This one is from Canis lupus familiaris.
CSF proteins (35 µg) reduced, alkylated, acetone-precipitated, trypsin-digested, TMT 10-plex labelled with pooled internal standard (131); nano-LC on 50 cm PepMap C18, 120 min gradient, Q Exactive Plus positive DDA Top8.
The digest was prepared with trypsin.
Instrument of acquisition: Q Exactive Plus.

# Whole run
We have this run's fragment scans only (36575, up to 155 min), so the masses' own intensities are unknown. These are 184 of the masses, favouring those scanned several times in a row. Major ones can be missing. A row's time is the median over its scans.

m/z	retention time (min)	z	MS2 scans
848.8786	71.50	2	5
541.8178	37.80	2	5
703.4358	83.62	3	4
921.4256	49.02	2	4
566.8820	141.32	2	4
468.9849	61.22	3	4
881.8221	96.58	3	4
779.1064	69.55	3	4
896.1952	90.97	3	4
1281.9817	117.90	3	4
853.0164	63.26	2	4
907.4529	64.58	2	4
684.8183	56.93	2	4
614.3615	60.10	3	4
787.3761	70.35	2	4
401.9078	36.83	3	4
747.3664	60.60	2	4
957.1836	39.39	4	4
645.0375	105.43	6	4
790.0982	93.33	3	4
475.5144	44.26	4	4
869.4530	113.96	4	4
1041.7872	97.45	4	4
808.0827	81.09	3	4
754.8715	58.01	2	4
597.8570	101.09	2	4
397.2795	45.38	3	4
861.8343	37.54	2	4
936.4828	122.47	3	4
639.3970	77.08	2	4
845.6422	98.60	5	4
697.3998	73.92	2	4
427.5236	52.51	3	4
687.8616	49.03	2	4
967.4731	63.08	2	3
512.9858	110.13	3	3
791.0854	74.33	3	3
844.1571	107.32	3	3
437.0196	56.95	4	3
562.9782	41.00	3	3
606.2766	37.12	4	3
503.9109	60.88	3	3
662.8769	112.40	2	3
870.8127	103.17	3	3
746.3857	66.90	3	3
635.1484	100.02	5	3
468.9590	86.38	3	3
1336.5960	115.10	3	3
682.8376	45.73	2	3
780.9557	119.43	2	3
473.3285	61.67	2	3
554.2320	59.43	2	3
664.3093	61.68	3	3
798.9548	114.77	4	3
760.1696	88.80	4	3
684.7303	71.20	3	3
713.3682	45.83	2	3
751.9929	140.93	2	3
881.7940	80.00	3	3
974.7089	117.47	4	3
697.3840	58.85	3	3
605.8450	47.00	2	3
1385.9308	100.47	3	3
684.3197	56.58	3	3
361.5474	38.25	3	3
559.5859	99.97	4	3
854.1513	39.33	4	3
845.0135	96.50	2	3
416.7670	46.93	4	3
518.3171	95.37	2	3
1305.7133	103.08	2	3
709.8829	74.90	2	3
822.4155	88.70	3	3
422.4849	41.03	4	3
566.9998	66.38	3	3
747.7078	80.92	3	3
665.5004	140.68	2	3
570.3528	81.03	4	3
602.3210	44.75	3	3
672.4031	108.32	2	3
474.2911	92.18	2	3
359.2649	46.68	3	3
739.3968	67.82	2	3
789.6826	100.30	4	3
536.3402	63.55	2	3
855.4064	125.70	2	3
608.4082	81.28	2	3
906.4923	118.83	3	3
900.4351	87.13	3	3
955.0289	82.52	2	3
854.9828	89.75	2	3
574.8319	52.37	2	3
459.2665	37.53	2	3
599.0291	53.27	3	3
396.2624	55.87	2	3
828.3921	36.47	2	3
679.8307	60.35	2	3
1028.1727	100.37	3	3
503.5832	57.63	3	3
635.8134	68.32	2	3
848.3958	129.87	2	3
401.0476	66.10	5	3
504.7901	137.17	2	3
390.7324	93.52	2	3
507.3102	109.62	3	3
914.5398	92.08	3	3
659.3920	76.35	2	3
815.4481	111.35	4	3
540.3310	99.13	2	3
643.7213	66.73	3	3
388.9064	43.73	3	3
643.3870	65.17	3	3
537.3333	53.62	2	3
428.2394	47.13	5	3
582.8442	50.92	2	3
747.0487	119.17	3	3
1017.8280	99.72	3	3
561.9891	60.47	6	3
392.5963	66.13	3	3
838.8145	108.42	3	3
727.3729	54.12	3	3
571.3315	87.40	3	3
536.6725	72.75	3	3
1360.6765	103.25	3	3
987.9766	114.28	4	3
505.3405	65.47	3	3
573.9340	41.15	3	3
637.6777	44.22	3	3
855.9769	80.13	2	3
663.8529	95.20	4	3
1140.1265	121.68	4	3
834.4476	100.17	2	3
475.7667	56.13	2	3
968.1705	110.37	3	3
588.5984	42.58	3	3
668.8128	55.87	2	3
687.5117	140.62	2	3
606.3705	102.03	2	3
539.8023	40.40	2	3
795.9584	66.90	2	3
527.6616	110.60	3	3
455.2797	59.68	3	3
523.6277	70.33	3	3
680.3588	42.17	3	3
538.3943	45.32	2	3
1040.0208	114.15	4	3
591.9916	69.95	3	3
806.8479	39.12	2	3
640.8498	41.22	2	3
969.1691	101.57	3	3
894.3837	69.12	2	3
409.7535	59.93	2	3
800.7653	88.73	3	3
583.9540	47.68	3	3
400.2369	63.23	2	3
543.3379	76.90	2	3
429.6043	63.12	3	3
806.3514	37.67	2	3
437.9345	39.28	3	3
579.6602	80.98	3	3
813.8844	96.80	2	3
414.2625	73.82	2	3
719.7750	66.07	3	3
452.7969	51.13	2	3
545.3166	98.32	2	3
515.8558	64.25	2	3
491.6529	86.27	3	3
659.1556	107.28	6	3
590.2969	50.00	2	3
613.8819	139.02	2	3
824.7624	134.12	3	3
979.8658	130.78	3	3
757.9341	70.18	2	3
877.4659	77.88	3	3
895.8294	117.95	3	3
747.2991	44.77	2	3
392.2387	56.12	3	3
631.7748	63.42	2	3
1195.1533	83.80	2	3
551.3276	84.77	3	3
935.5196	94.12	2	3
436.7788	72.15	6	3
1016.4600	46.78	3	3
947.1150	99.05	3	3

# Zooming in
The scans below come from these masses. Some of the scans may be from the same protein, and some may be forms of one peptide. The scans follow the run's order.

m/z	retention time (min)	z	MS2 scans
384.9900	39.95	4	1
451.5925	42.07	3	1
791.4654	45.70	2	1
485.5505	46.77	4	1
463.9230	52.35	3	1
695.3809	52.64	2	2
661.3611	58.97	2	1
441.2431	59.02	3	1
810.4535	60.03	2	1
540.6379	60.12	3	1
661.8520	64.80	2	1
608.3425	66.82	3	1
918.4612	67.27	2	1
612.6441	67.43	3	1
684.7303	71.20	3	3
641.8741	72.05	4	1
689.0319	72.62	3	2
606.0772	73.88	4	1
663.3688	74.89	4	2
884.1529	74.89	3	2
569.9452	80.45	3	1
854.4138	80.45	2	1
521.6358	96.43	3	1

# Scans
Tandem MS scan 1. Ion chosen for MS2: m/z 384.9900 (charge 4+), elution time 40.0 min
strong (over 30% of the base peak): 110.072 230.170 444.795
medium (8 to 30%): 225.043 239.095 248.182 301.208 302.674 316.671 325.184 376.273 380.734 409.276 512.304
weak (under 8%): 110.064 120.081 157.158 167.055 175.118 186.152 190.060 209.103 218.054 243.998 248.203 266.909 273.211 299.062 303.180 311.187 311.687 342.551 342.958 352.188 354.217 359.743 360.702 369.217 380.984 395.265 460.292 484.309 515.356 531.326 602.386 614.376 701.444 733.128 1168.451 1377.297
Sequence: [TMT6plex]-APNHAVVSRK[TMT6plex] [near certain]
Ion assignments: H immonium (110.072); int HA (209.103); cleaved tag (230.170); a1 (273.211); b1 (301.208); b4-NH3++ (316.671); b4++ (325.184); y7+++ (342.551); b5-NH3++ (352.188); y4++ (359.743); b5++ (360.702); y1 (376.273); precursor-NH3++++ (380.734); precursor-NH3++++ iso1 (380.984); y5++ (409.276); y6++ (444.795); a3 (484.309); b3 (512.304); y2-NH3 (515.356); y3-NH3 (602.386); y4-NH3 (701.444)

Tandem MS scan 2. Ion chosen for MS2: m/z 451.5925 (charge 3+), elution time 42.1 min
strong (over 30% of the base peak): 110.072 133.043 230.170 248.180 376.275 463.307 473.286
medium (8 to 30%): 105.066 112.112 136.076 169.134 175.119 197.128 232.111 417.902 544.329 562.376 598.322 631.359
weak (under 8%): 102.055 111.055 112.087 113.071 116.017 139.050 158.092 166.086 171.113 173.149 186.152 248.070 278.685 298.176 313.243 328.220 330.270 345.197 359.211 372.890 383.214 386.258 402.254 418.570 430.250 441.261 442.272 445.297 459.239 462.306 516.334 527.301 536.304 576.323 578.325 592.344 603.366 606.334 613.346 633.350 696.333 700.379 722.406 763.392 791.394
Sequence: DK[TMT6plex]ASC[Carbamidomethyl]VSK[TMT6plex] [near certain]
Ion assignments: C(cam) immonium (133.043); cleaved tag (230.170); y1 (376.275); a2 (445.297); y2 (463.307); b2 (473.286); a3 (516.334); b3-NH3 (527.301); b3 (544.329); y3 (562.376); a4 (603.366); b4-H2O (613.346); b4 (631.359); y4 (722.406); a5 (763.392); b5 (791.394)

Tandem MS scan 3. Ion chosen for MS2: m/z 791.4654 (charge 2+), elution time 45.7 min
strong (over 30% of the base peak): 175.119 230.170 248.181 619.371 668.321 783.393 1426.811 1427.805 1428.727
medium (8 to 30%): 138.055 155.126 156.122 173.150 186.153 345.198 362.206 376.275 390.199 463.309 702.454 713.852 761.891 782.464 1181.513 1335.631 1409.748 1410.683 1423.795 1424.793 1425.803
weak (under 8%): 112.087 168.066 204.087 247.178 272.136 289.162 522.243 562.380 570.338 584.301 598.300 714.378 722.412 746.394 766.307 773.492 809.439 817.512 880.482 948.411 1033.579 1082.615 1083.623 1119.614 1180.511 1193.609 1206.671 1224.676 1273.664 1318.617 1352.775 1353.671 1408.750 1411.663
Compared with scan 2, this peptide measures about 229.16 Da heavier. Shared peaks include scan 2's y1, y2, y3 and y4. Shifted by that mass: scan 2's b2 to 702.454, b3 to 773.492.
Sequence: [TMT6plex]-DK[TMT6plex]ASC[Carbamidomethyl]VSK[TMT6plex] [very likely]
Ion assignments: cleaved tag (230.170); b1 (345.198); y1 (376.275); y2 (463.309); y3 (562.380); y7++ (619.371); b2 (702.454); y4 (722.412); b3 (773.492); precursor-H2O++ (782.464); y5 (809.439); y6 (880.482); b6 (1119.614); b7 (1206.671)

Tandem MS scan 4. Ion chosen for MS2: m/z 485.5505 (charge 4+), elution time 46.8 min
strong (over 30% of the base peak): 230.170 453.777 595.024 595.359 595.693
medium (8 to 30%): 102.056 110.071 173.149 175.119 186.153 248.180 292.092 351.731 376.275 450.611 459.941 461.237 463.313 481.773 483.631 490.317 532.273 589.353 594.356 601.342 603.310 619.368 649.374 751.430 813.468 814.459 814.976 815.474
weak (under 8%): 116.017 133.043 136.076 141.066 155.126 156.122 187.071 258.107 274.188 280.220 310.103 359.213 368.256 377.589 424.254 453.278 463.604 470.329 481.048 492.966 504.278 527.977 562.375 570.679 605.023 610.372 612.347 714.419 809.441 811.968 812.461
Compared with scan 3, the neutral mass is about 357.26 Da heavier. Shared peaks include scan 3's y1, y2, y3, y5 and y7++.
Sequence: [TMT6plex]-K[TMT6plex]DK[TMT6plex]ASC[Carbamidomethyl]VSK[TMT6plex] [very likely]
Ion assignments: C(cam) immonium (133.043); cleaved tag (230.170); b2++ (351.731); y1 (376.275); b4+++ (377.589); b6+++ (459.941); y2 (463.313); precursor-H2O++++ (481.048); b7+++ (492.966); y3 (562.375); y7-H2O++ (610.372); y7++ (619.368); y5 (809.441)

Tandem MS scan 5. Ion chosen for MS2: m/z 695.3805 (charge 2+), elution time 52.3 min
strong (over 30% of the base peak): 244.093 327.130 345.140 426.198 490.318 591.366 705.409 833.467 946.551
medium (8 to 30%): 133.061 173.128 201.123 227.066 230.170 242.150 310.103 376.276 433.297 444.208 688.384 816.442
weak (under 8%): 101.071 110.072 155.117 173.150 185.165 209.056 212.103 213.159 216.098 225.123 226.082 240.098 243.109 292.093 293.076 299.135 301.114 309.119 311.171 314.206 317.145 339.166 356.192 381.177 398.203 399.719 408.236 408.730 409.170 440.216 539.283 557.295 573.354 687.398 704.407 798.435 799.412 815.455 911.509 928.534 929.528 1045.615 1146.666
Sequence: DQTVLQNTGGK[TMT6plex] [near certain]
Ion assignments: Q immonium (101.071); int TV-CO (173.128); int VL-CO (185.165); int TV (201.123); int VL (213.159); a2 (216.098); b2-H2O (226.082); b2-NH3 (227.066); cleaved tag (230.170); int LQ (242.150); int QN (243.109); b2 (244.093); int TVL (314.206); a3 (317.145); b3-H2O (327.130); b3 (345.140); int LQN (356.192); y1 (376.276); y6-H2O++ (408.236); b4-H2O (426.198); y2 (433.297); b4 (444.208); y3 (490.318); b5-H2O (539.283); b5 (557.295); y4-H2O (573.354); y4 (591.366); y5-H2O (687.398); y5-NH3 (688.384); y5 (705.409); y6-H2O (815.455); y6-NH3 (816.442); y6 (833.467); y7-H2O (928.534); y7-NH3 (929.528); y7 (946.551); y8 (1045.615); y9 (1146.666)

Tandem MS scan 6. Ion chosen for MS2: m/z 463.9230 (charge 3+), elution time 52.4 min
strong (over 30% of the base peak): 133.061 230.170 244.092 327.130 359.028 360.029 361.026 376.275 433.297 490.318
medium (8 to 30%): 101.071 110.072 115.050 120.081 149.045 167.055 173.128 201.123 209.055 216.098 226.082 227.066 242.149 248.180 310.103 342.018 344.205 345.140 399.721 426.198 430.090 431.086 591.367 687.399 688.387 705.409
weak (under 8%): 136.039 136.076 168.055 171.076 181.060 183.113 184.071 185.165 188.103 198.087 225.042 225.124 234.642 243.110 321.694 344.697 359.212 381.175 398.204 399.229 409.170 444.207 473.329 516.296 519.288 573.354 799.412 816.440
Same neutral mass as scan 5, in a different charge state and at about the same time. Recurring here: scan 5's b2, b3, b4, y1, y2, y3, y4 and y5.
Sequence: DQTVLQNTGGK[TMT6plex] [near certain]
Ion assignments: Q immonium (101.071); int GG (115.050); int TV-CO (173.128); int TV-H2O (183.113); int TV (201.123); a2 (216.098); b2-H2O (226.082); b2-NH3 (227.066); cleaved tag (230.170); int LQ (242.149); int QN (243.110); b2 (244.092); b3-H2O (327.130); y5-H2O++ (344.205); y5-NH3++ (344.697); b3 (345.140); y1 (376.275); b4-H2O (426.198); y2 (433.297); b4 (444.207); y3 (490.318); y4-H2O (573.354); y4 (591.367); y5-H2O (687.399); y5-NH3 (688.387); y5 (705.409); y6-NH3 (816.440)

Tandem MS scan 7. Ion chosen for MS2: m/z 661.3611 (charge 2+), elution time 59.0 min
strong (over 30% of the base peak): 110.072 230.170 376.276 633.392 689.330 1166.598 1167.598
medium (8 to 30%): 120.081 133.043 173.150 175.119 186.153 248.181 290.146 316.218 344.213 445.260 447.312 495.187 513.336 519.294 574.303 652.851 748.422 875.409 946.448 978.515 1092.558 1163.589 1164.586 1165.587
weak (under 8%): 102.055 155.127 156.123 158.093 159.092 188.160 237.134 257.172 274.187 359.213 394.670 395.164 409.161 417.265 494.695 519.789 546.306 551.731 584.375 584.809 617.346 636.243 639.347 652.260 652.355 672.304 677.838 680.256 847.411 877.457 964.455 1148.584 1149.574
Sequence: [TMT6plex]-NTEDWAK[TMT6plex] [near certain]
Ion assignments: E immonium (102.055); W immonium (159.092); cleaved tag (230.170); a1 (316.218); b1 (344.213); y1 (376.276); a2 (417.265); b2 (445.260); y2 (447.312); a3 (546.306); b3 (574.303); y3 (633.392); precursor-H2O++ (652.355); precursor-NH3++ (652.851); b4-NH3 (672.304); b4 (689.330); y4 (748.422); a5 (847.411); b5 (875.409); y5 (877.457); b6 (946.448); y6 (978.515)

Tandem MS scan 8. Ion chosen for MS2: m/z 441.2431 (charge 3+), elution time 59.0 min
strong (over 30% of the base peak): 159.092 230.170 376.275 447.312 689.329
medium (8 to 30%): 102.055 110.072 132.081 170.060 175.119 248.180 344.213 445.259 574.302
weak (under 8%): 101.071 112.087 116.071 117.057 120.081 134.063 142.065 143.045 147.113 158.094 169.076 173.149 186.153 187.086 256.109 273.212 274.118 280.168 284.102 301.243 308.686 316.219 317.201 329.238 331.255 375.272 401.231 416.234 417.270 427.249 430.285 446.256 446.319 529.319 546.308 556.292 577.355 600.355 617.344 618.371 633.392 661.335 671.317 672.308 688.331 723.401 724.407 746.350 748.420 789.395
Same neutral mass as scan 7, at another charge and at about the same time. Recurring here: scan 7's b1, b2, b3, b4, y1, y2, y3 and y4.
Sequence: [TMT6plex]-NTEDWAK[TMT6plex] [near certain]
Ion assignments: E immonium (102.055); W immonium (159.092); cleaved tag (230.170); y3-NH3++ (308.686); a1 (316.219); y3++ (317.201); b1 (344.213); y1 (376.275); a2 (417.270); b2-H2O (427.249); y2-NH3 (430.285); b2 (445.259); y2 (447.312); a3 (546.308); b3-H2O (556.292); b3 (574.302); y3 (633.392); a4 (661.335); b4-H2O (671.317); b4-NH3 (672.308); b4 (689.329); y4 (748.420)

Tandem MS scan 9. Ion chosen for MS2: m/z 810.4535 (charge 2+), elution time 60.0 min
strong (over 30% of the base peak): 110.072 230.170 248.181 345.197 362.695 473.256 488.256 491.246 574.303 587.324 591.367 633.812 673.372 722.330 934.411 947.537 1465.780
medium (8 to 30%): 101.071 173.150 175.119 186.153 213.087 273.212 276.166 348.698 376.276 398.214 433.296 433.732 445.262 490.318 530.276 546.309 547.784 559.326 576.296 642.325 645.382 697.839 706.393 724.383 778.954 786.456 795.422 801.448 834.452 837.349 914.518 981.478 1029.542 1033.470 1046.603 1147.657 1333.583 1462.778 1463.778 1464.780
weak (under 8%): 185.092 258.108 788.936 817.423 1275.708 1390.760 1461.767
Compared with scan 6, the neutral mass is about 230.15 Da heavier. Recurring here: scan 6's y1, y2, y3 and y4.
Sequence: [TMT6plex]-DQTVLQN[Deamidated]TGGK[TMT6plex] [near certain]
Ion assignments: Q immonium (101.071); cleaved tag (230.170); b1 (345.197); y1 (376.276); y2 (433.296); a2 (445.262); b2 (473.256); y3 (490.318); a3 (546.309); b3 (574.303); y4 (591.367); a4 (645.382); b4 (673.372); y5 (706.393); b5 (786.456); precursor-H2O++ (801.448); y6-NH3 (817.423); y6 (834.452); b6 (914.518); y7 (947.537); b7 (1029.542); y8 (1046.603); y9 (1147.657); y10 (1275.708)

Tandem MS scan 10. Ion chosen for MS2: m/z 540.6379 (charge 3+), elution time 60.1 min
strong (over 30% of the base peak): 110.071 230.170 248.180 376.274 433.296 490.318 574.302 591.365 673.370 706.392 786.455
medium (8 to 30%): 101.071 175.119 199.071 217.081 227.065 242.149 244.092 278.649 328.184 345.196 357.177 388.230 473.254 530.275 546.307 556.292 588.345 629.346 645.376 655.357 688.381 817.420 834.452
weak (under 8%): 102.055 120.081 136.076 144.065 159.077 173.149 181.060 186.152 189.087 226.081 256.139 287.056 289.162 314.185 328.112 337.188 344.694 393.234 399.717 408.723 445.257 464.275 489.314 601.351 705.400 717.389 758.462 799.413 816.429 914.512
The same neutral mass as scan 9, at another charge and at about the same time. Shared peaks include scan 9's b5, b6, y1, y2, y3, y4, y5 and y6.
Sequence: [TMT6plex]-DQTVLQN[Deamidated]TGGK[TMT6plex] [near certain]
Ion assignments: Q immonium (101.071); int TG (159.077); int N[Deamidated]T-CO (189.087); int N[Deamidated]T-H2O (199.071); int N[Deamidated]T (217.081); cleaved tag (230.170); int LQ (242.149); int QN[Deamidated] (244.092); y5-H2O++ (344.694); b1 (345.196); int LQN[Deamidated] (357.177); y1 (376.274); y6-H2O++ (408.723); y2 (433.296); a2 (445.257); b2 (473.254); y3 (490.318); a3 (546.307); b3-H2O (556.292); b3 (574.302); y4 (591.365); y10-H2O++ (629.346); a4 (645.376); b4-H2O (655.357); b4 (673.370); y5-H2O (688.381); y5 (706.392); a5 (758.462); b5 (786.455); y6-NH3 (817.420); y6 (834.452); b6 (914.512)

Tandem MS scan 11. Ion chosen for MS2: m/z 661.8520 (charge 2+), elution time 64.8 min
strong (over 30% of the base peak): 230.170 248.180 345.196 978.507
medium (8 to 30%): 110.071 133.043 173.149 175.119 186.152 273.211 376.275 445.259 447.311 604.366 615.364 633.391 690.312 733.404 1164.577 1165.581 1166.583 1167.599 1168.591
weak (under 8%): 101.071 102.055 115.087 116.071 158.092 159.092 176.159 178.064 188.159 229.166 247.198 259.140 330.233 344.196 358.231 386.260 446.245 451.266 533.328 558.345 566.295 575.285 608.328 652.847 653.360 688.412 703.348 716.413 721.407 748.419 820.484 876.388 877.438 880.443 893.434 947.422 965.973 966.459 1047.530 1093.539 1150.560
Relative to scan 7, the neutral mass is about 0.98 Da heavier. The peaks in common include scan 7's y1, y2, y3, y4 and y6. Shifted by that mass: that scan's b1 to 345.196, b2 to 446.245, b3 to 575.285, b4 to 690.312, b5 to 876.388.
Sequence: [TMT6plex]-N[Deamidated]TEDWAK[TMT6plex] [near certain]
Ion assignments: E immonium (102.055); W immonium (159.092); cleaved tag (230.170); b1 (345.196); y1 (376.275); b2 (446.245); y2 (447.311); b3 (575.285); y3 (633.391); precursor-H2O++ (652.847); b4 (690.312); y4 (748.419); b5 (876.388); b6 (947.422); y6 (978.507)

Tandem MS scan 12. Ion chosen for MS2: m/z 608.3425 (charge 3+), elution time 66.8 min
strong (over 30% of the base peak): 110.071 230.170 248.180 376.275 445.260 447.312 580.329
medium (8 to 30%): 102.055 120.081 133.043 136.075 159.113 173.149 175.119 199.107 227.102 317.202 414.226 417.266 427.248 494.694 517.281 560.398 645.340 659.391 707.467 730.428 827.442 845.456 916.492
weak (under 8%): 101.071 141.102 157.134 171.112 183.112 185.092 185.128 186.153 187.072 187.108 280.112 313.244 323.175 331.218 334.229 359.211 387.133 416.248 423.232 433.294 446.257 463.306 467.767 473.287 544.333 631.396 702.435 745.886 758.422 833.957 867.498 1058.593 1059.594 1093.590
Sequence: SVDK[TMT6plex]APEC[Carbamidomethyl]FLAK[TMT6plex] [near certain]
Ion assignments: E immonium (102.055); F immonium (120.081); C(cam) immonium (133.043); a2 (159.113); b2 (187.108); cleaved tag (230.170); y1 (376.275); y2 (447.312); y3 (560.398); a4 (631.396); b4 (659.391); a5 (702.435); y4 (707.467); b5 (730.428); y5 (867.498); y7 (1093.590)

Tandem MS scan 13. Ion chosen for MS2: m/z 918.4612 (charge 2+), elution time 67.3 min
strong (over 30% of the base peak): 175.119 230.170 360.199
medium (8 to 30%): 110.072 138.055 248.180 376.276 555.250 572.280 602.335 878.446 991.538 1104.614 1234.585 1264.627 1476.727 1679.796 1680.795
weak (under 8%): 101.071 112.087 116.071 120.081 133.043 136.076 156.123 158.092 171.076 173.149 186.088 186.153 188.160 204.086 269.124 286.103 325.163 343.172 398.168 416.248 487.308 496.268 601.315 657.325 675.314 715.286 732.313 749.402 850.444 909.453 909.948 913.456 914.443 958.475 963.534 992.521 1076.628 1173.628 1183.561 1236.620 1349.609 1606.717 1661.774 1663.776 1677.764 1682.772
Sequence: [TMT6plex]-KEDFELLC[Carbamidomethyl]PDGQR [likely]; K[TMT6plex]EDFELLC[Carbamidomethyl]PDGQR [long shot]
Ion assignments for the first candidate: Q immonium (101.071); R-NH3 immonium (112.087); F immonium (120.081); C(cam) immonium (133.043); y1-NH3 (158.092); y1 (175.119); int GQ (186.088); cleaved tag (230.170); y3-NH3 (343.172); y3 (360.199); int PDGQ (398.168); b2 (487.308); b6++ (496.268); y5-NH3 (555.250); y5 (572.280); b3 (602.335); y11++ (675.314); y6-NH3 (715.286); y6 (732.313); b4 (749.402); a5 (850.444); b5 (878.446); precursor-H2O++ (909.453); precursor-NH3++ (909.948); y8 (958.475); a6 (963.534); b6 (991.538); b7 (1104.614); y10 (1234.585); b8 (1264.627); y11 (1349.609); b10 (1476.727)

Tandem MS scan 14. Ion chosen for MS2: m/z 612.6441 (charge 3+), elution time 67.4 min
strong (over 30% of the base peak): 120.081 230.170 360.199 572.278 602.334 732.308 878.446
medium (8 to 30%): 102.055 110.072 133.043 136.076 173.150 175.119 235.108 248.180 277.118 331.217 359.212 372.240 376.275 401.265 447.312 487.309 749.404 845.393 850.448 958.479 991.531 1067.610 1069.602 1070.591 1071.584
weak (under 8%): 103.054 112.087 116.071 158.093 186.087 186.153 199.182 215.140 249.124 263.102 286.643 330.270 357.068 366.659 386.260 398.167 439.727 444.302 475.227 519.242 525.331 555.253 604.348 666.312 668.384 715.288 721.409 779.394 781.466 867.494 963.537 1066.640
Sequence: K[TMT6plex]EDFELLC[Carbamidomethyl]PDGQR [near certain]
Ion assignments: E immonium (102.055); R-NH3 immonium (112.087); F immonium (120.081); C(cam) immonium (133.043); y1-NH3 (158.093); y1 (175.119); int GQ (186.087); cleaved tag (230.170); int DF-CO (235.108); int FE-CO (249.124); int DF (263.102); int FE (277.118); y5++ (286.643); a1 (330.270); y3 (360.199); y6++ (366.659); int PDGQ (398.167); b5++ (439.727); y4 (475.227); b2 (487.309); y5-NH3 (555.253); y5 (572.278); b3 (602.334); y11-H2O++ (666.312); y6-NH3 (715.288); a4 (721.409); y6 (732.308); b4 (749.404); y7 (845.393); a5 (850.448); b5 (878.446); y8 (958.479); a6 (963.537); b6 (991.531)

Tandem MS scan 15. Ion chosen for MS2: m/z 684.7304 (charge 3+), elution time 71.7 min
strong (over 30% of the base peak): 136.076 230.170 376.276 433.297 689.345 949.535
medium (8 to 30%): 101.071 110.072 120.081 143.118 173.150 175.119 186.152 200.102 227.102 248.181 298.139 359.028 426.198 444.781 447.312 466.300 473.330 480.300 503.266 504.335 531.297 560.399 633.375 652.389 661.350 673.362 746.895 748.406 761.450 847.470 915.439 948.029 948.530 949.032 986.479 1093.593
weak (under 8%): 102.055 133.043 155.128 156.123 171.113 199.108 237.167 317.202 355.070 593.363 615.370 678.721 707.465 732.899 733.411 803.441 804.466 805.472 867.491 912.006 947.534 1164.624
Against scan 12, this peptide measures about 229.16 Da heavier. Shared peaks include that scan's y1, y2, y3, y4, y5 and y7.
Sequence: [TMT6plex]-SVDK[TMT6plex]APEC[Carbamidomethyl]FLAK[TMT6plex] [near certain]
Ion assignments: E immonium (102.055); F immonium (120.081); C(cam) immonium (133.043); cleaved tag (230.170); int APE (298.139); b1 (317.202); y1 (376.276); b4++ (444.781); y2 (447.312); b5++ (480.300); b3 (531.297); y3 (560.399); b8++ (673.362); precursor-H2O+++ (678.721); y4 (707.465); b9++ (746.895); y9++ (761.450); b10++ (803.441); y5 (867.491); y7 (1093.593); y8 (1164.624)

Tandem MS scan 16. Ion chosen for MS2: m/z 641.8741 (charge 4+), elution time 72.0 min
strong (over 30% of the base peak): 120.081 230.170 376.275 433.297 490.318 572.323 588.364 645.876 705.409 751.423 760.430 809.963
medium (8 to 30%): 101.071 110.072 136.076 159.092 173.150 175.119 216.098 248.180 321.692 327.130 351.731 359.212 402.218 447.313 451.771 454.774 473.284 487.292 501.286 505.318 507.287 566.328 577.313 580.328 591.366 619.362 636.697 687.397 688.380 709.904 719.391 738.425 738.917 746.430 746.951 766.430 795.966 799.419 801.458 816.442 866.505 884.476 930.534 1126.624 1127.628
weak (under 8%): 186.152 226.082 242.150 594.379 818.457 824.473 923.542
Compared with scan 6, the neutral mass is about 1174.72 Da heavier. Shared peaks include scan 6's y1, y2, y3, y4 and y5.
Sequence: [TMT6plex]-GDVAFVK[TMT6plex]DQTVLQNTGGK[TMT6plex] [near certain]
Ion assignments: Q immonium (101.071); F immonium (120.081); int NT (216.098); cleaved tag (230.170); int LQ (242.150); y1 (376.275); b2 (402.218); y2 (433.297); y3 (490.318); b3 (501.286); b4 (572.323); b7++ (588.364); y4 (591.366); b8++ (645.876); y5-H2O (687.397); y5-NH3 (688.380); y5 (705.409); b9++ (709.904); b5 (719.391); b10-H2O++ (751.423); b10++ (760.430); b11++ (809.963); y6-NH3 (816.442); b6 (818.457); b12++ (866.505); y13++ (923.542); b13++ (930.534)

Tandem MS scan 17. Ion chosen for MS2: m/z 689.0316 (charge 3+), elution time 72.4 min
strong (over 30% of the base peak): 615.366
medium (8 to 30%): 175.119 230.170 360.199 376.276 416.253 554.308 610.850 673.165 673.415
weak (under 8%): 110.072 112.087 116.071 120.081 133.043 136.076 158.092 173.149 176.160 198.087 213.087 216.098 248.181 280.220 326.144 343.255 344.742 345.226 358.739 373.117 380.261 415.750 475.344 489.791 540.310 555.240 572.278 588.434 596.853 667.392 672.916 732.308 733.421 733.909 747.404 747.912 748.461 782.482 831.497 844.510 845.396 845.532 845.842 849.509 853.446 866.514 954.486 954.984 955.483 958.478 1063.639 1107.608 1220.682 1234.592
Against scan 14, the neutral mass is about 229.16 Da heavier. Recurring here: that scan's y1, y3, y5, y6, y7 and y8. Shifted by that mass, divided by the ion's charge: scan 14's b3 to 831.497, b5 to 1107.608, b5++ to 554.308, b6 to 1220.682.
Sequence: [TMT6plex]-K[TMT6plex]EDFELLC[Carbamidomethyl]PDGQR [near certain]
Ion assignments: R-NH3 immonium (112.087); F immonium (120.081); C(cam) immonium (133.043); y1-NH3 (158.092); y1 (175.119); cleaved tag (230.170); b2++ (358.739); y3 (360.199); int C[Carbamidomethyl]PD (373.117); b3++ (416.253); b4++ (489.791); b5++ (554.308); y5 (572.278); b6++ (610.850); b7++ (667.392); y6 (732.308); b8++ (747.404); b8++ iso1 (747.912); b3 (831.497); y7 (845.396); b10++ (853.446); y8 (958.478); b5 (1107.608); b6 (1220.682); y10 (1234.592)

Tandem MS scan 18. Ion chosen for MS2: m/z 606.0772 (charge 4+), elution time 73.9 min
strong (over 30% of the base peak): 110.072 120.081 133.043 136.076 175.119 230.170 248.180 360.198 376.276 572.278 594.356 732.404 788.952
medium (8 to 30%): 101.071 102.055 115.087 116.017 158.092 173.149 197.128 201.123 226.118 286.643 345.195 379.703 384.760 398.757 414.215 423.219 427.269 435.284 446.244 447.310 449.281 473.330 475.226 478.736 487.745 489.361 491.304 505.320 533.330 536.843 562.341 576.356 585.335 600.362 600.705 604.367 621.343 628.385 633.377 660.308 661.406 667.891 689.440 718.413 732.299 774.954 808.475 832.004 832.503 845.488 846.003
Relative to scan 17, the neutral mass is about 356.21 Da heavier. Recurring here: scan 17's y1, y3 and y5. Moved by the same mass, divided by the ion's charge: scan 17's b2++ to 536.843 (b5++ here), b3++ to 594.356 (b6++ here), b4++ to 667.891 (b7++ here), b5++ to 732.404 (b8++ here), b6++ to 788.952 (b9++ here).
Sequence: DLK[TMT6plex]K[TMT6plex]EDFELLC[Carbamidomethyl]PDGQR [near certain]
Ion assignments: Q immonium (101.071); E immonium (102.055); F immonium (120.081); C(cam) immonium (133.043); y1-NH3 (158.092); y1 (175.119); a2 (201.123); cleaved tag (230.170); y5++ (286.643); y3 (360.198); y4 (475.226); b5++ (536.843); y5 (572.278); b6++ (594.356); b7++ (667.891); b8++ (732.404); b9++ (788.952); b10++ (845.488)

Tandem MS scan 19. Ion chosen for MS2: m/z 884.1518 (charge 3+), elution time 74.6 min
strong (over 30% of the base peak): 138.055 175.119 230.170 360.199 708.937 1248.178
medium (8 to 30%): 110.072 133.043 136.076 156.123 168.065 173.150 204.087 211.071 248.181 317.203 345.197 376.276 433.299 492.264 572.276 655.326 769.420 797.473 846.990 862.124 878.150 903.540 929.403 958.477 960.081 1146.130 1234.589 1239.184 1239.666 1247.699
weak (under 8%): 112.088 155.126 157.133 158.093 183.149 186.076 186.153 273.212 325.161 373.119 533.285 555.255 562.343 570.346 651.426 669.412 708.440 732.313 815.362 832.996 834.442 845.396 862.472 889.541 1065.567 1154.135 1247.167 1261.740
Against scan 18, the neutral mass is about 229.15 Da heavier. Shared peaks include scan 18's y1, y3 and y5. Shifted by that mass, divided by the ion's charge: scan 18's b5++ to 651.426, b6++ to 708.937, b8++ to 846.990, b9++ to 903.540, b10++ to 960.081.
Sequence: [TMT6plex]-DLK[TMT6plex]K[TMT6plex]EDFELLC[Carbamidomethyl]PDGQR [near certain]
Ion assignments: R-NH3 immonium (112.088); C(cam) immonium (133.043); y1-NH3 (158.093); y1 (175.119); cleaved tag (230.170); a1 (317.203); b1 (345.197); y3 (360.199); int C[Carbamidomethyl]PD (373.119); y5-NH3 (555.255); y5 (572.276); b5++ (651.426); b6++ (708.937); y6 (732.313); y15+++ (769.420); y7 (845.396); b8++ (846.990); precursor-H2O+++ (878.150); b9++ (903.540); y8 (958.477); b10++ (960.081); b13++ (1146.130); y10 (1234.589)

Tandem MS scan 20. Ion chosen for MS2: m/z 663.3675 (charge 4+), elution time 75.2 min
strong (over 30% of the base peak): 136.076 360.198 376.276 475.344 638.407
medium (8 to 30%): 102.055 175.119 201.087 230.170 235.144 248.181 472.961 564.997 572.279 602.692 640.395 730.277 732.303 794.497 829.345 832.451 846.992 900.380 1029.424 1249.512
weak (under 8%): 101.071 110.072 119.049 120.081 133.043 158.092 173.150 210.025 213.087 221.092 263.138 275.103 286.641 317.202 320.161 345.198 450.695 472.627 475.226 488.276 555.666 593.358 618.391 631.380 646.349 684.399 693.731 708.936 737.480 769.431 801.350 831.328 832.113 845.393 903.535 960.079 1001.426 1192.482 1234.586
The same neutral mass as scan 19, at another charge. Recurring here: scan 19's b10++, y1, y3, y5, y6, y7, y10 and y15+++.
Sequence: [TMT6plex]-DLK[TMT6plex]K[TMT6plex]EDFELLC[Carbamidomethyl]PDGQR [near certain]
Ion assignments: Q immonium (101.071); E immonium (102.055); F immonium (120.081); C(cam) immonium (133.043); y1-NH3 (158.092); y1 (175.119); cleaved tag (230.170); y5++ (286.641); a1 (317.202); b1 (345.198); y3 (360.198); b6+++ (472.961); y4 (475.226); b8+++ (564.997); y5 (572.279); b9+++ (602.692); b11+++ (693.731); b6++ (708.936); y6 (732.303); y15+++ (769.431); y7 (845.393); b8++ (846.992); b9++ (903.535); b10++ (960.079); y10 (1234.586)

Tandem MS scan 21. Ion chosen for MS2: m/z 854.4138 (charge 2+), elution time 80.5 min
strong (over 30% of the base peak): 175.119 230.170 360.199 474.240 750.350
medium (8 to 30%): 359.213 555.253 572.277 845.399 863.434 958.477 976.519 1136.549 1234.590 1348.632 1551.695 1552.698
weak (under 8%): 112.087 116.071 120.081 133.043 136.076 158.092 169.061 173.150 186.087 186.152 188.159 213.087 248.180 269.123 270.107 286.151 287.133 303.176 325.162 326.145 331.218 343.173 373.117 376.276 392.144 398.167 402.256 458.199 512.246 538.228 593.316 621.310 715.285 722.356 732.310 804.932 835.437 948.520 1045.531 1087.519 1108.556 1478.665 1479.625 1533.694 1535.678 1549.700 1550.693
Against scan 14, the neutral mass is about 128.10 Da lighter. Recurring here: that scan's y1, y3, y5, y6, y7 and y8. Shifted by that mass: scan 14's b2 to 359.213 (b1 here), b3 to 474.240 (b2 here), b4 to 621.310 (b3 here), b5 to 750.350 (b4 here), b6 to 863.434 (b5 here).
Sequence: [TMT6plex]-EDFELLC[Carbamidomethyl]PDGQR [near certain]
Ion assignments: R-NH3 immonium (112.087); F immonium (120.081); C(cam) immonium (133.043); y1-NH3 (158.092); y1 (175.119); int GQ (186.087); int PD (213.087); cleaved tag (230.170); int PDG (270.107); y2-NH3 (286.151); y2 (303.176); a1 (331.218); y3-NH3 (343.173); b1 (359.213); y3 (360.199); int C[Carbamidomethyl]PD (373.117); int DFE (392.144); int PDGQ (398.167); y4-NH3 (458.199); b2 (474.240); y5-NH3 (555.253); y5 (572.277); a3 (593.316); b3 (621.310); y6-NH3 (715.285); a4 (722.356); y6 (732.310); b4 (750.350); a5 (835.437); y7 (845.399); b5 (863.434); a6 (948.520); y8 (958.477); b6 (976.519); y9 (1087.519); a7 (1108.556); b7 (1136.549); y10 (1234.590); b9 (1348.632)

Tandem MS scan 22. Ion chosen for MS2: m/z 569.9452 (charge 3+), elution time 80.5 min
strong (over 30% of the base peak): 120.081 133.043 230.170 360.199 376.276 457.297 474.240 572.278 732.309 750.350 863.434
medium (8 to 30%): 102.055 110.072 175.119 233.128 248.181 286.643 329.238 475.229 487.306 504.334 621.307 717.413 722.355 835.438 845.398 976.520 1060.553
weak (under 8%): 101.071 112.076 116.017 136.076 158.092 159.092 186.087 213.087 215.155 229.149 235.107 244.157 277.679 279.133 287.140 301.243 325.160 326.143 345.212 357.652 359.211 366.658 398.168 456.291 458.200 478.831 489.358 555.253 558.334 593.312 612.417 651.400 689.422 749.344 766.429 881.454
Same neutral mass as scan 21, at another charge and at about the same time. Recurring here: that scan's b4, b5, b6, y1, y3, y5, y6 and y7.
Sequence: [TMT6plex]-EDFELLC[Carbamidomethyl]PDGQR [near certain]
Ion assignments: Q immonium (101.071); E immonium (102.055); F immonium (120.081); C(cam) immonium (133.043); y1-NH3 (158.092); y1 (175.119); int GQ (186.087); int PD (213.087); cleaved tag (230.170); y5++ (286.643); y6-H2O++ (357.652); b1 (359.211); y3 (360.199); y6++ (366.658); int PDGQ (398.168); y4-NH3 (458.200); b2 (474.240); y4 (475.229); y5-NH3 (555.253); y5 (572.278); a3 (593.312); b3 (621.307); a4 (722.355); y6 (732.309); b4 (750.350); a5 (835.438); y7 (845.398); b5 (863.434); b6 (976.520)

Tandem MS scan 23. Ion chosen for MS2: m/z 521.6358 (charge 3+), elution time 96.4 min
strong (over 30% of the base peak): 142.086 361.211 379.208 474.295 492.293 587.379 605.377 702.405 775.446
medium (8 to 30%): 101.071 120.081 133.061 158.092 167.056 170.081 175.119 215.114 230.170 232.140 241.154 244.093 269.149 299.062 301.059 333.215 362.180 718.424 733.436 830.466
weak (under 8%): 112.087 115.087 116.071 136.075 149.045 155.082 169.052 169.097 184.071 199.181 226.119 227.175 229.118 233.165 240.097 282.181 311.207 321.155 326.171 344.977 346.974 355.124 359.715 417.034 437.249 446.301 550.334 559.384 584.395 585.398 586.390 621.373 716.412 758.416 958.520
Sequence: [TMT6plex]-MLLDQQLLFGR [near certain]
Ion assignments: Q immonium (101.071); R-NH3 immonium (112.087); F immonium (120.081); y1-NH3 (158.092); y1 (175.119); int LL-CO (199.181); y2-NH3 (215.114); int LL (227.175); int LD (229.118); cleaved tag (230.170); y2 (232.140); int DQ (244.093); a1 (333.215); b1 (361.211); y3-NH3 (362.180); y3 (379.208); a2 (446.301); b2 (474.295); y4 (492.293); a3 (559.384); b3 (587.379); y5 (605.377); b4 (702.405); y6-NH3 (716.412); y6 (733.436); b5 (830.466); b6 (958.520)

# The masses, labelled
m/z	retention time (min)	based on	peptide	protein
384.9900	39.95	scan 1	[TMT6plex]-APNHAVVSRK[TMT6plex]	INHCA
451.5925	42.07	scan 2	DK[TMT6plex]ASC[Carbamidomethyl]VSK[TMT6plex]	INHCA
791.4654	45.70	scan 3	[TMT6plex]-DK[TMT6plex]ASC[Carbamidomethyl]VSK[TMT6plex]	INHCA
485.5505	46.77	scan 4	[TMT6plex]-K[TMT6plex]DK[TMT6plex]ASC[Carbamidomethyl]VSK[TMT6plex]	INHCA
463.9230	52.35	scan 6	DQTVLQNTGGK[TMT6plex]	INHCA
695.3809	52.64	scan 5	DQTVLQNTGGK[TMT6plex]	INHCA
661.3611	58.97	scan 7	[TMT6plex]-NTEDWAK[TMT6plex]	INHCA
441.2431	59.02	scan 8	[TMT6plex]-NTEDWAK[TMT6plex]	INHCA
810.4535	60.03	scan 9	[TMT6plex]-DQTVLQN[Deamidated]TGGK[TMT6plex]	INHCA
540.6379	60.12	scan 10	[TMT6plex]-DQTVLQN[Deamidated]TGGK[TMT6plex]	INHCA
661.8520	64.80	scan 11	[TMT6plex]-N[Deamidated]TEDWAK[TMT6plex]	INHCA
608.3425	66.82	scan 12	SVDK[TMT6plex]APEC[Carbamidomethyl]FLAK[TMT6plex]	INHCA
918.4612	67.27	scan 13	[TMT6plex]-KEDFELLC[Carbamidomethyl]PDGQR (site uncertain)	INHCA
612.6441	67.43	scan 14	K[TMT6plex]EDFELLC[Carbamidomethyl]PDGQR	INHCA
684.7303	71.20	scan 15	[TMT6plex]-SVDK[TMT6plex]APEC[Carbamidomethyl]FLAK[TMT6plex]	INHCA
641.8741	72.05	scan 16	[TMT6plex]-GDVAFVK[TMT6plex]DQTVLQNTGGK[TMT6plex]	INHCA
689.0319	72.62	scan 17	[TMT6plex]-K[TMT6plex]EDFELLC[Carbamidomethyl]PDGQR	INHCA
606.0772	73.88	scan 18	DLK[TMT6plex]K[TMT6plex]EDFELLC[Carbamidomethyl]PDGQR	INHCA
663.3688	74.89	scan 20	[TMT6plex]-DLK[TMT6plex]K[TMT6plex]EDFELLC[Carbamidomethyl]PDGQR	INHCA
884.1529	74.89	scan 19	[TMT6plex]-DLK[TMT6plex]K[TMT6plex]EDFELLC[Carbamidomethyl]PDGQR	INHCA
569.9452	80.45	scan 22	[TMT6plex]-EDFELLC[Carbamidomethyl]PDGQR	INHCA
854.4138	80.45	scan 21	[TMT6plex]-EDFELLC[Carbamidomethyl]PDGQR	INHCA
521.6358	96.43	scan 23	[TMT6plex]-MLLDQQLLFGR	INHCA

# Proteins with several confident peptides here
- Scans 1, 2, 3, 4, 5, 6, 7, 8, 9, 10, 11, 12, 13, 14, 15, 16, 17, 18, 19, 20, 21, 22 and 23: 11 peptides of Serotransferrin (INHCA, A0A8C0TKF4). These scans cover residues 605-645 and 647-687 of its 756 residues.